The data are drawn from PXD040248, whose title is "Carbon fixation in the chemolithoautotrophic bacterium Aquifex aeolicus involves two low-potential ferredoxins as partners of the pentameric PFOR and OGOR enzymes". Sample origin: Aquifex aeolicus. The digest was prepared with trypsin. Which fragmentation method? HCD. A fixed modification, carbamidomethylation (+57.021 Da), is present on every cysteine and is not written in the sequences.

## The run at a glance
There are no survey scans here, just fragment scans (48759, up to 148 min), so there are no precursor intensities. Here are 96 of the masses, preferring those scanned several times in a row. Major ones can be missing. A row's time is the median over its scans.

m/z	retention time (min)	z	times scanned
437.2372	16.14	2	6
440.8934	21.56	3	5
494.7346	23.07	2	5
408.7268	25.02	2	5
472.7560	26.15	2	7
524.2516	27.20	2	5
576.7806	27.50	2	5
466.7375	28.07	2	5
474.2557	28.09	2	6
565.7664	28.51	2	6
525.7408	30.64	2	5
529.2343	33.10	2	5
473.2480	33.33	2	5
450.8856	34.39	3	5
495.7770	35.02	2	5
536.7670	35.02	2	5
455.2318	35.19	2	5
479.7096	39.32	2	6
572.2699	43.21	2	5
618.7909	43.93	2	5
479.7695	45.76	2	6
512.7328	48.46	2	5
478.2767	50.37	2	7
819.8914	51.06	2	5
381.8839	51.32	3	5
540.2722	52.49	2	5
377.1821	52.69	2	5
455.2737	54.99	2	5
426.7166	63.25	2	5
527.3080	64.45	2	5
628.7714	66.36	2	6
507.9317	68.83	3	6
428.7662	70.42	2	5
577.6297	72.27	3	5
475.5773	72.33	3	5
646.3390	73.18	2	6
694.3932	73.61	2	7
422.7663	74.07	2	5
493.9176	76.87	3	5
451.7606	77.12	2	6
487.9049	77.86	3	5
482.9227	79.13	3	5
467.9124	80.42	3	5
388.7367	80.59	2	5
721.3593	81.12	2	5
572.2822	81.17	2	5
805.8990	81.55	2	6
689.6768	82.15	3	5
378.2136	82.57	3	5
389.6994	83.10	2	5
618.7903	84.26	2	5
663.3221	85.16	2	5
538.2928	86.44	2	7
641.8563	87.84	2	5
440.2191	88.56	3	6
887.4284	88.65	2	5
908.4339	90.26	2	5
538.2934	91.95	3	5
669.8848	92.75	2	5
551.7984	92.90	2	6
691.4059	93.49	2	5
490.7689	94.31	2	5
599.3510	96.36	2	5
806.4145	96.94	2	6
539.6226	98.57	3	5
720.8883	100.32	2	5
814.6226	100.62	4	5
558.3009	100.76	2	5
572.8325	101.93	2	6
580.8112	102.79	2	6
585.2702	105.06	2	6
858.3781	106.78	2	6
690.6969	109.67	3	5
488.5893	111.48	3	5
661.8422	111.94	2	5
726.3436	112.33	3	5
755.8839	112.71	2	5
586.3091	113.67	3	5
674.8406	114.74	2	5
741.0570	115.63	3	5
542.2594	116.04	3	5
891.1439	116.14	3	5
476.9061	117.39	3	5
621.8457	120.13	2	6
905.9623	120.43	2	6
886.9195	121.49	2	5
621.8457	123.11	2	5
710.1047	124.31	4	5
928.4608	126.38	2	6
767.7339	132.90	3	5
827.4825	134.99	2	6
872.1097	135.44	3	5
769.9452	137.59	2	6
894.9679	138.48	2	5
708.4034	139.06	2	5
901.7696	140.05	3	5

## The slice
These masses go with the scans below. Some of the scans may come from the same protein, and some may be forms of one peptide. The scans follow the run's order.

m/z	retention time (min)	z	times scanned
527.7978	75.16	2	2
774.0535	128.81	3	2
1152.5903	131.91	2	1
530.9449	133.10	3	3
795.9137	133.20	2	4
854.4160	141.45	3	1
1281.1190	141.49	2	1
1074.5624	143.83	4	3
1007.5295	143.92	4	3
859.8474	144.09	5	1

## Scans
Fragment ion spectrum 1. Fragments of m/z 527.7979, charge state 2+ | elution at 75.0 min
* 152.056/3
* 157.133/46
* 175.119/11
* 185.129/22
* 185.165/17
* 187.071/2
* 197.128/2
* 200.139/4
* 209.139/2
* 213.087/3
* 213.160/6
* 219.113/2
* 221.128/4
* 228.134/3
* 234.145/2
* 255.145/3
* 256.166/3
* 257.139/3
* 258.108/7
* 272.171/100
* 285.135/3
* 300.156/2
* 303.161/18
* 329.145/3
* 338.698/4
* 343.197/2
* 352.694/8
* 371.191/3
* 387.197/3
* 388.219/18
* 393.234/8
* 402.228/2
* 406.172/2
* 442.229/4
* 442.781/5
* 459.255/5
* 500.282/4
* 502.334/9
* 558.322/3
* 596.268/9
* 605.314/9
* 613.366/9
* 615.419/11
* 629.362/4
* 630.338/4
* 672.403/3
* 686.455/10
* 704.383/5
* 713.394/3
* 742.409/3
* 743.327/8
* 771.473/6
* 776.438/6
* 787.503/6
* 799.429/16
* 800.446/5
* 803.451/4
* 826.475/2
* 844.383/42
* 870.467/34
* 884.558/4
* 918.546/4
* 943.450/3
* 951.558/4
Explained peaks:
175.119: y1 +R
272.171: y2 +P
387.197: y3 +D
500.282: y4 +I
613.366: y5 +I
742.409: y6 +E
799.429: y7 +G
870.467: y8 +A
185.129: b2 +AI
256.166: b3 +A
442.229: b5 +GE
255.145: y2-17
157.133: a2
187.071: GE internal
213.087: DP internal
258.108: AGE internal
300.156: GEI internal
371.191: IAGE internal
Potential peptides:
1. AIAGEIIDPR | very high

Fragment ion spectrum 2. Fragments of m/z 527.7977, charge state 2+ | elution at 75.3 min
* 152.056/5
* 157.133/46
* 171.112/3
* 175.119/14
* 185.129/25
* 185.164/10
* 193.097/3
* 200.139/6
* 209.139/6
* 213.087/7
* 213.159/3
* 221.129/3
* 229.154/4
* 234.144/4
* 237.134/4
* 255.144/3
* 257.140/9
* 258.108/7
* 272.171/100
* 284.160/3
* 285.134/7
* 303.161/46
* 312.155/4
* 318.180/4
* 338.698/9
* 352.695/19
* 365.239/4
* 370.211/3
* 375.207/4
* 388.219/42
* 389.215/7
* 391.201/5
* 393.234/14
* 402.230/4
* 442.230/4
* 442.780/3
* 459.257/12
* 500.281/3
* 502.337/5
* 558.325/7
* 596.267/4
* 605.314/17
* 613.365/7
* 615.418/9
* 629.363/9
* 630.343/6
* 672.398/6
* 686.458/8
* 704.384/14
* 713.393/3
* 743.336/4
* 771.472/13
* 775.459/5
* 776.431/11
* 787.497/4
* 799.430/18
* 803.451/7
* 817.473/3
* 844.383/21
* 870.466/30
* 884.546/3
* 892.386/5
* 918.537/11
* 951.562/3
The same precursor as scan 1 and at about the same time. Recurring here: that scan's b2, b5, y1, y2, y4, y5, y7 and y8.
Explained peaks:
175.119: y1 +R
272.171: y2 +P
500.281: y4 +ID
613.365: y5 +I
799.430: y7 +GE
870.466: y8 +A
185.129: b2 +AI
442.230: b5 +AGE
255.144: y2-17
157.133: a2
258.108: AGE internal
Potential peptides:
1. AIAGEIIDPR | very high

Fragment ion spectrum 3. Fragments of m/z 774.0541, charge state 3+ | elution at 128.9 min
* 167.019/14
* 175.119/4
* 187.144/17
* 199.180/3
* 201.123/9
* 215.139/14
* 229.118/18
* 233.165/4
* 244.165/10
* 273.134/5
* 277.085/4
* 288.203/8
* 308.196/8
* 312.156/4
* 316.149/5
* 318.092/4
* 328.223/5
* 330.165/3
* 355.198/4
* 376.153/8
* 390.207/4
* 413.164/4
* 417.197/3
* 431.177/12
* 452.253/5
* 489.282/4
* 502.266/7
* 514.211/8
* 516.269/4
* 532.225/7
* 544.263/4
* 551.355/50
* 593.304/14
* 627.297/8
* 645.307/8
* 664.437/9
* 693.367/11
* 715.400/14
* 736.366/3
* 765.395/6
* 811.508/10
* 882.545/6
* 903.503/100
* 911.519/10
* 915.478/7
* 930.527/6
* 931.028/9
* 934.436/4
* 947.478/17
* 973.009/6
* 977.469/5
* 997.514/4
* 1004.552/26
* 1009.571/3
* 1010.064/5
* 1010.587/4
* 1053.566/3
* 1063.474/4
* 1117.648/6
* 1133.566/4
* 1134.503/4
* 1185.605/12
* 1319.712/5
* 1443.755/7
Explained peaks:
244.165: y2 +PK
551.355: y5 +PPL
664.437: y6 +I
811.508: y7 +F
882.545: y8 +A
1443.755: y13
973.009: y17^2+
229.118: b2 +VE
376.153: b3 +M(+15.99)
915.478: y16-18^2+
312.156: b3-64
201.123: a2
308.196: IPP internal
355.198: PEK internal
502.266: PEKF internal
Potential peptides:
1. VEM(+15.99)PEKFPYGDEAFIPPLPK | high

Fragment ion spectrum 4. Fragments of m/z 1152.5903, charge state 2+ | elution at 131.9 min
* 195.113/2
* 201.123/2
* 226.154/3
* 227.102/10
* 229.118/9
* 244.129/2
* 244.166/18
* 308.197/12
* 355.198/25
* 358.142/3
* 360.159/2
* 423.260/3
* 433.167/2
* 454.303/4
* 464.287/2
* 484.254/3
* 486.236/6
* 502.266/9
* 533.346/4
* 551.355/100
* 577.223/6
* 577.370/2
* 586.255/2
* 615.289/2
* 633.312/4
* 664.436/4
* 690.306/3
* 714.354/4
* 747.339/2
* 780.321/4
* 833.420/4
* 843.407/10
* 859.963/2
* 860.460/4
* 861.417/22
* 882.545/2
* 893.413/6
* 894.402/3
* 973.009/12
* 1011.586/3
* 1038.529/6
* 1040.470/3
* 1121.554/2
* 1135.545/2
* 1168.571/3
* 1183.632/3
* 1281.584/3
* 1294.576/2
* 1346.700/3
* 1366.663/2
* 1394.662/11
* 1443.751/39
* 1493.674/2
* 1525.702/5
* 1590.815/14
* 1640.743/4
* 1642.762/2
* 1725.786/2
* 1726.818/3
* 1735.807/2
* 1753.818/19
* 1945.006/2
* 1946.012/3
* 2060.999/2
Against scan 3, this peptide measures about 15.97 Da lighter. Recurring here: scan 3's b2, y2, y5, y6, y8, y13 and y17^2+.
Explained peaks:
244.166: y2 +PK
454.303: y4 +PL
551.355: y5 +P
664.436: y6 +I
882.545: y8 +AF
1011.586: y9 +E
1183.632: y11 +GD
1346.700: y12 +Y
1443.751: y13 +P
1590.815: y14 +F
859.963: y15^2+ +K
1945.006: y17 +PE
973.009: y17^2+
1038.529: y18^2+ +M
229.118: b2 +VE
360.159: b3 +M
586.255: b5 +PE
714.354: b6 +K
861.417: b7 +F
1493.674: b13
747.339: b13^2+
1640.743: b14 +F
1753.818: b15 +I
2060.999: b18 +PPL
226.154: y2-18
843.407: b7-18
1735.807: b15-18
201.123: a2
833.420: a7
195.113: PP internal
227.102: PE internal
308.197: IPP internal
355.198: PEK internal
358.142: EMP internal
486.236: MPEK internal
502.266: PEKF internal
1946.012: y17 M+1
Potential peptides:
1. VEMPEKFPYGDEAFIPPLPK | very high

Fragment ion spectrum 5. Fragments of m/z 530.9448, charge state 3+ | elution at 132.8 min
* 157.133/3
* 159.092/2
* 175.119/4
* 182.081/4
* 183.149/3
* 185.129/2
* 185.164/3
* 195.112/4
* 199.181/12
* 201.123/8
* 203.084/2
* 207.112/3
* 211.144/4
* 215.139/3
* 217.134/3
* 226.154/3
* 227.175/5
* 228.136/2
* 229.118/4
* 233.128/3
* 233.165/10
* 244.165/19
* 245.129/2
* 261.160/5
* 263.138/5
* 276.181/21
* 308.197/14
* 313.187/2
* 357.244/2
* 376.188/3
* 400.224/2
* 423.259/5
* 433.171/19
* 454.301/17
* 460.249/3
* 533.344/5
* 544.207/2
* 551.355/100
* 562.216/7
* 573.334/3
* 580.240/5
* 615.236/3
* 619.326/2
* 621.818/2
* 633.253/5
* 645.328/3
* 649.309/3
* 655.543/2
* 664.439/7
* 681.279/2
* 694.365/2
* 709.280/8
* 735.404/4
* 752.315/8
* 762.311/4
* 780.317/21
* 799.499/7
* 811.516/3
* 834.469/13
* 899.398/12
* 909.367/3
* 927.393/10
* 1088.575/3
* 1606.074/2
Relative to scan 4, the neutral mass is about 713.35 Da lighter. Recurring here: scan 4's y2, y4, y5 and y6. Moved by the same mass: scan 4's b13 to 780.317 (b7 here), b14 to 927.393 (b8 here).
Explained peaks:
244.165: y2 +PK
357.244: y3 +L
454.301: y4 +P
551.355: y5 +P
276.181: y5^2+
664.439: y6 +I
811.516: y7 +F
245.129: b2 +FP
580.240: b5 +YGD
709.280: b6 +E
780.317: b7 +A
927.393: b8 +F
226.154: y2-18
762.311: b7-18
909.367: b8-18
217.134: a2
899.398: a8
183.149: IP-28 internal
195.112: PP internal
211.144: IP internal
233.165: FI-28 internal
261.160: FI internal
308.197: IPP internal
433.171: PYGD internal
562.216: PYGDE internal
633.253: PYGDEA internal
Potential peptides:
1. FPYGDEAFIPPLPK | very high

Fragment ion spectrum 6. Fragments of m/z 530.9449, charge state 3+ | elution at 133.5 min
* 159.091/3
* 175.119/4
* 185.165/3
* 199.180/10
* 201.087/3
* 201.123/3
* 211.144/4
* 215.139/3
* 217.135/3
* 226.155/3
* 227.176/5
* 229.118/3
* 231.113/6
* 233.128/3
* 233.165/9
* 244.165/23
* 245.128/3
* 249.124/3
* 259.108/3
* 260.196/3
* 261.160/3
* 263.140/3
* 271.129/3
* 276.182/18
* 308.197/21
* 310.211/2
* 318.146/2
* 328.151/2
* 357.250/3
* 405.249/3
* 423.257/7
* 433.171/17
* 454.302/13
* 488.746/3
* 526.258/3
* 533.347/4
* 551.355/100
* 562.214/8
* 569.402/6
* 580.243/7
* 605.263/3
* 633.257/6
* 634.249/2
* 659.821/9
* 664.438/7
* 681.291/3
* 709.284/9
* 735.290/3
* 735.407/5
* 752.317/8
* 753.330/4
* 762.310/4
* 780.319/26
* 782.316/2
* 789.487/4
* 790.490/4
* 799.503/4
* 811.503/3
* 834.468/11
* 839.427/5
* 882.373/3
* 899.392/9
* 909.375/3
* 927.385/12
The same precursor as scan 5. Shared peaks include that scan's b8, y2, y3, y4, y5, y5^2+, y6 and y7.
Explained peaks:
244.165: y2 +PK
357.250: y3 +L
454.302: y4 +P
551.355: y5 +P
276.182: y5^2+
664.438: y6 +I
811.503: y7 +F
245.128: b2 +FP
580.243: b5 +YGD
709.284: b6 +E
780.319: b7 +A
927.385: b8 +F
226.155: y2-18
762.310: b7-18
909.375: b8-18
217.135: a2
681.291: a6
899.392: a8
201.087: EA internal
211.144: IP internal
233.165: FI-28 internal
261.160: FI internal
308.197: IPP internal
318.146: PYG internal
405.249: PPLP internal
433.171: PYGD internal
562.214: PYGDE internal
Potential peptides:
1. FPYGDEAFIPPLPK | very high

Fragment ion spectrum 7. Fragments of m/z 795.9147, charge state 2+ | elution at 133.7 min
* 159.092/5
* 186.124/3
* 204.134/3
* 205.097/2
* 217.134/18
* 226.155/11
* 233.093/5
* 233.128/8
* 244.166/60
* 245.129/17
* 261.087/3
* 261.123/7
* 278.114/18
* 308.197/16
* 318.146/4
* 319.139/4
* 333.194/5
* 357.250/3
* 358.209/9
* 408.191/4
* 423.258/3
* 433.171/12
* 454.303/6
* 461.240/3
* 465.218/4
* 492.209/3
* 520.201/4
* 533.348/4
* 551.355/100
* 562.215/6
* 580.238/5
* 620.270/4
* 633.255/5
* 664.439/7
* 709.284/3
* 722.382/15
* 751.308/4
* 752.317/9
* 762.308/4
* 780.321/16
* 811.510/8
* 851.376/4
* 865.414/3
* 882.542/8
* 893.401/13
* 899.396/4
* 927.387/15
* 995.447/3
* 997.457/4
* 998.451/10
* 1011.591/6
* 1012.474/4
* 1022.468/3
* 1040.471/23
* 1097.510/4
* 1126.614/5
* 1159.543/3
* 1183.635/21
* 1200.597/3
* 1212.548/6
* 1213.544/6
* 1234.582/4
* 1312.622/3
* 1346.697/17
Same neutral mass as scan 6, in a different charge state and at about the same time. Shared peaks include scan 6's b7, b8, y2, y3, y4, y5, y6 and y7.
Explained peaks:
244.166: y2 +PK
357.250: y3 +L
454.303: y4 +P
551.355: y5 +P
664.439: y6 +I
811.510: y7 +F
882.542: y8 +A
1011.591: y9 +E
1126.614: y10 +D
1183.635: y11 +G
1346.697: y12 +Y
722.382: y13^2+ +P
245.129: b2 +FP
408.191: b3 +Y
465.218: b4 +G
580.238: b5 +D
709.284: b6 +E
780.321: b7 +A
927.387: b8 +F
1040.471: b9 +I
1234.582: b11 +PP
226.155: y2-18
762.308: b7-18
1022.468: b9-18
217.134: a2
899.396: a8
1012.474: a9
233.128: PY-28 internal
261.123: PY internal
308.197: IPP internal
318.146: PYG internal
433.171: PYGD internal
461.240: EAFI internal
562.215: PYGDE internal
633.255: PYGDEA internal
Potential peptides:
1. FPYGDEAFIPPLPK | very high

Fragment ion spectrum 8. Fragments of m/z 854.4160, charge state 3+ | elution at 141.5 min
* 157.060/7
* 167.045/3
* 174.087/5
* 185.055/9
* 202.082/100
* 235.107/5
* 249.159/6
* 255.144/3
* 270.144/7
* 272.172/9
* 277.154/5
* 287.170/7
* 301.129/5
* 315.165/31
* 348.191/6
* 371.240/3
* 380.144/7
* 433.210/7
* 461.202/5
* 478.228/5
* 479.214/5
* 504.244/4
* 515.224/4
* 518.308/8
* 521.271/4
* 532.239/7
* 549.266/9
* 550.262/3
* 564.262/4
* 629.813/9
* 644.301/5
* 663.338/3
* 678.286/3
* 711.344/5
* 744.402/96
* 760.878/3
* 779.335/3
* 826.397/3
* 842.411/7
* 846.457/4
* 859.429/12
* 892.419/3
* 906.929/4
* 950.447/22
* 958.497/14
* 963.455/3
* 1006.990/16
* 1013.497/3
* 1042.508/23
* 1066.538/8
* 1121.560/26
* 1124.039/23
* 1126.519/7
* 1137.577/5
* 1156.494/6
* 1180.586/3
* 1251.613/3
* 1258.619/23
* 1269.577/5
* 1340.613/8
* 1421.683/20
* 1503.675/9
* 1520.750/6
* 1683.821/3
Explained peaks:
272.172: y2 +PR
371.240: y3 +V
518.308: y4 +F
744.402: y6 +PE
859.429: y7 +D
958.497: y8 +V
1121.560: y9 +Y
1258.619: y10 +H
629.813: y10^2+
1421.683: y11 +Y
711.344: y11^2+
1520.750: y12 +V
760.878: y12^2+
1683.821: y13 +Y
842.411: y13^2+
906.929: y14^2+ +E
950.447: y15^2+ +S
1006.990: y16^2+ +I
1042.508: y17^2+ +A
1124.039: y18^2+ +Y
1180.586: y19^2+ +I
202.082: b2 +SN
315.165: b3 +I
478.228: b4 +Y
549.266: b5 +A
255.144: y2-17
185.055: b2-17
461.202: b4-17
532.239: b5-17
174.087: a2
287.170: a3
521.271: a5
235.107: YA internal
249.159: IY-28 internal
277.154: IY internal
301.129: YH internal
348.191: IYA internal
380.144: SEY internal
479.214: SEYV internal
515.224: HYVD internal
Potential peptides:
1. SNIYAISEYVYHYVDPEFVPR | very high

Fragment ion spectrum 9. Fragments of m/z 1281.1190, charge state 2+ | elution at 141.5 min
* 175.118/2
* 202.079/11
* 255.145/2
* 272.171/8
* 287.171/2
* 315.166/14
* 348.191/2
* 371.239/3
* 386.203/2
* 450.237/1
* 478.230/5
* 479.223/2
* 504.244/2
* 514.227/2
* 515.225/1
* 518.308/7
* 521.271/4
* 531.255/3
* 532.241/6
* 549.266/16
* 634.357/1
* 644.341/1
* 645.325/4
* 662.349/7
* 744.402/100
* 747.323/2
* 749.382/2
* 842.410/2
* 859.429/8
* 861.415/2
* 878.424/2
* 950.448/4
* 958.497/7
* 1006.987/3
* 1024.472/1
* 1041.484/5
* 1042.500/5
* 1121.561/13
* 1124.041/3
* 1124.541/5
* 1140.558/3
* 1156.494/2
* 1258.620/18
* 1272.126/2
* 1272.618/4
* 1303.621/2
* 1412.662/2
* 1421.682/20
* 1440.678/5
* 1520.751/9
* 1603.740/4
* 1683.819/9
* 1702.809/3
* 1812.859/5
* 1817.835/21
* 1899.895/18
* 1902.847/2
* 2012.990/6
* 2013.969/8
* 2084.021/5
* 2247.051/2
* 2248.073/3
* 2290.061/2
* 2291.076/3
The same neutral mass as scan 8, at another charge and at about the same time. The peaks in common include that scan's y11, y12, y13, y13^2+, y15^2+, y16^2+, y17^2+ and y18^2+.
Explained peaks:
175.118: y1 +R
272.171: y2 +P
371.239: y3 +V
518.308: y4 +F
744.402: y6 +PE
859.429: y7 +D
958.497: y8 +V
1121.561: y9 +Y
1258.620: y10 +H
1421.682: y11 +Y
1520.751: y12 +V
1683.819: y13 +Y
842.410: y13^2+
1812.859: y14 +E
1899.895: y15 +S
950.448: y15^2+
1006.987: y16^2+ +I
2084.021: y17 +A
1042.500: y17^2+
1124.041: y18^2+ +Y
315.166: b3 +SNI
478.230: b4 +Y
549.266: b5 +A
662.349: b6 +I
749.382: b7 +S
878.424: b8 +E
1041.484: b9 +Y
1140.558: b10 +V
1303.621: b11 +Y
1440.678: b12 +H
1603.740: b13 +Y
1702.809: b14 +V
1817.835: b15 +D
2290.061: b19
255.145: y2-17
531.255: b5-18
532.241: b5-17
644.341: b6-18
645.325: b6-17
287.171: a3
450.237: a4
521.271: a5
634.357: a6
348.191: IYA internal
515.225: HYVD internal
1124.541: y18^2+ M+1
2291.076: b19 M+1
Potential peptides:
1. SNIYAISEYVYHYVDPEFVPR | very high

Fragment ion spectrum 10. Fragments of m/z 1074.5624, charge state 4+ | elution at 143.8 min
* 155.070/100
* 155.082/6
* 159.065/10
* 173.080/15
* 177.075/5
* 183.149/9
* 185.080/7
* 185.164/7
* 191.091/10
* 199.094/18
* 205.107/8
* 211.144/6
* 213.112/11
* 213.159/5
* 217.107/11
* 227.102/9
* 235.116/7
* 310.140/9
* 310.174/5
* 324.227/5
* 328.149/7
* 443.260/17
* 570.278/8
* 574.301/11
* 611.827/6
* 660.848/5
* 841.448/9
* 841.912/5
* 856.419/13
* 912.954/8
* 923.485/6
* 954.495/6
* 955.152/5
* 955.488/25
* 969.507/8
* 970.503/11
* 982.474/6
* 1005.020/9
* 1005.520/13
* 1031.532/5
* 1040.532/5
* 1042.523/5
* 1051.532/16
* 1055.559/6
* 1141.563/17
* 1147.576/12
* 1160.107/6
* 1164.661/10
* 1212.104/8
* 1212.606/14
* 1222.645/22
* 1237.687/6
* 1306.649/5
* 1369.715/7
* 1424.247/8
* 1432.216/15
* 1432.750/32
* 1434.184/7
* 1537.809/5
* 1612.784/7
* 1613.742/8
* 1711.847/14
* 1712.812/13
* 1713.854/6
Explained peaks:
443.260: y5
574.301: y6 +M
1040.532: y10
1141.563: y11 +T
1612.784: y15
1711.847: y16 +V
856.419: y16^2+
912.954: y17^2+ +I
969.507: y18^2+ +L
1005.020: y19^2+ +A
1147.576: y22^2+ +GEV
1212.104: y23^2+ +E
1432.216: y27^2+
955.152: y27^3+
155.082: b2 +GP
1222.645: b11
611.827: b11^2+
310.140: PET-18 internal
328.149: PET internal
570.278: PETIE internal
1005.520: y19^2+ M+1
1212.606: y23^2+ M+1
Potential peptides:
1. GPNIKPLPEFEPLPETIEGEVALIVEDNITTDHIMPAGAK | high

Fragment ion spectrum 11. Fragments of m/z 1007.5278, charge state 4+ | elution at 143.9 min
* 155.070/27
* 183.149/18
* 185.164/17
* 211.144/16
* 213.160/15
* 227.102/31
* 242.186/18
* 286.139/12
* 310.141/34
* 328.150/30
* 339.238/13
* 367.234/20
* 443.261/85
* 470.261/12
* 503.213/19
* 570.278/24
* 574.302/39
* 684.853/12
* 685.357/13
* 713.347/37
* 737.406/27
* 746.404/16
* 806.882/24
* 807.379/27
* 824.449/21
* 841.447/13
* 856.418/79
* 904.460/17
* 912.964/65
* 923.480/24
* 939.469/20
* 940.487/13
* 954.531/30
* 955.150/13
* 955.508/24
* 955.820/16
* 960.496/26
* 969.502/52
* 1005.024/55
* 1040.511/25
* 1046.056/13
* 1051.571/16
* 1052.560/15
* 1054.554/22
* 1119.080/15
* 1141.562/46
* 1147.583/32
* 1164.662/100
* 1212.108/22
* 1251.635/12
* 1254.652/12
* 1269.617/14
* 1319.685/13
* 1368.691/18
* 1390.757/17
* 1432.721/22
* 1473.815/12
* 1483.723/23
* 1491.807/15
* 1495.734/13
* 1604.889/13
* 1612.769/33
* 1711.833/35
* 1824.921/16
Against scan 10, this peptide measures about 268.14 Da lighter. The peaks in common include scan 10's y16, y16^2+, y17^2+, y18^2+, y19^2+, y22^2+, y23^2+ and y27^3+.
Explained peaks:
443.261: y5
574.302: y6 +M
824.449: y8 +HI
939.469: y9 +D
1040.511: y10 +T
1141.562: y11 +T
1254.652: y12 +I
1368.691: y13 +N
684.853: y13^2+
1483.723: y14 +D
1612.769: y15 +E
806.882: y15^2+
1711.833: y16 +V
856.418: y16^2+
1824.921: y17 +I
912.964: y17^2+
969.502: y18^2+ +L
1005.024: y19^2+ +A
1054.554: y20^2+ +V
1119.080: y21^2+ +E
1147.583: y22^2+ +G
1212.108: y23^2+ +E
955.150: y27^3+
242.186: b2 +IK
339.238: b3 +P
954.531: b8
1051.571: b9 +P
1164.662: b10 +L
1390.757: b12 +PE
1491.807: b13 +T
746.404: b13^2+
1604.889: b14 +I
960.496: b17^2+ +EGE
1251.635: b34^3+
904.460: y17-17^2+
1046.056: y20-17^2+
1473.815: b13-18
737.406: b13-18^2+
183.149: PL-28 internal
185.164: IV-28 internal
211.144: PL internal
213.160: IV internal
227.102: PE internal
286.139: GEV internal
310.141: PET-18 internal
328.150: PET internal
503.213: PEFE internal
570.278: PETIE internal
713.347: PLPEFE internal
685.357: y13^2+ M+1
807.379: y15^2+ M+1
Potential peptides:
1. IKPLPEFEPLPETIEGEVALIVEDNITTDHIMPAGAK | very high

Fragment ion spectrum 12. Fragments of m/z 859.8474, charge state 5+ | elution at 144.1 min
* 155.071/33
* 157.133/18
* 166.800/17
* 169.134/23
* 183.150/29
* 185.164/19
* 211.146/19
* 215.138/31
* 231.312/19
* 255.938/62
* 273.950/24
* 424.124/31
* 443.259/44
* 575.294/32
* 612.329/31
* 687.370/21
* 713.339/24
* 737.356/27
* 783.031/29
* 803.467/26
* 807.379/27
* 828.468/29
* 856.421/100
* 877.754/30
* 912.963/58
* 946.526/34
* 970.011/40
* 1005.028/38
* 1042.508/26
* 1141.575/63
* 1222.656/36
Same neutral mass as scan 10, in a different charge state and at about the same time. Shared peaks include scan 10's b11, y5, y11, y16^2+, y17^2+ and y19^2+.
Explained peaks:
443.259: y5
1141.575: y11
856.421: y16^2+
912.963: y17^2+ +I
1005.028: y19^2+ +AL
946.526: b9
1222.656: b11 +FE
Potential peptides:
1. GPNIKPLPEFEPLPETIEGEVALIVEDNITTDHIMPAGAK | low

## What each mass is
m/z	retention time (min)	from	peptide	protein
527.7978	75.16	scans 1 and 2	AIAGEIIDPR	aco
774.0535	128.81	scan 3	VEM(+15.99)PEKFPYGDEAFIPPLPK	aco
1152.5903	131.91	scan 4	VEMPEKFPYGDEAFIPPLPK	aco
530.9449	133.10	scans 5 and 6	FPYGDEAFIPPLPK	aco
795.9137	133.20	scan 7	FPYGDEAFIPPLPK	aco
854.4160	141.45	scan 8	SNIYAISEYVYHYVDPEFVPR	aco
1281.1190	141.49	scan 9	SNIYAISEYVYHYVDPEFVPR	aco
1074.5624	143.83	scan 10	GPNIKPLPEFEPLPETIEGEVALIVEDNITTDHIMPAGAK	aco
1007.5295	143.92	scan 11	IKPLPEFEPLPETIEGEVALIVEDNITTDHIMPAGAK	aco
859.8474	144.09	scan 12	GPNIKPLPEFEPLPETIEGEVALIVEDNITTDHIMPAGAK (uncertain)	aco, if the peptide is right

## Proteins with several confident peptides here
- Scans 1, 2, 3, 4, 5, 6, 7, 8, 9, 10 and 11: 6 peptides of Aconitate hydratase A (aco, O67656). These scans cover residues 405-414, 427-446, 457-496 and 502-522 of its 659 residues. Scan 12 may belong here too.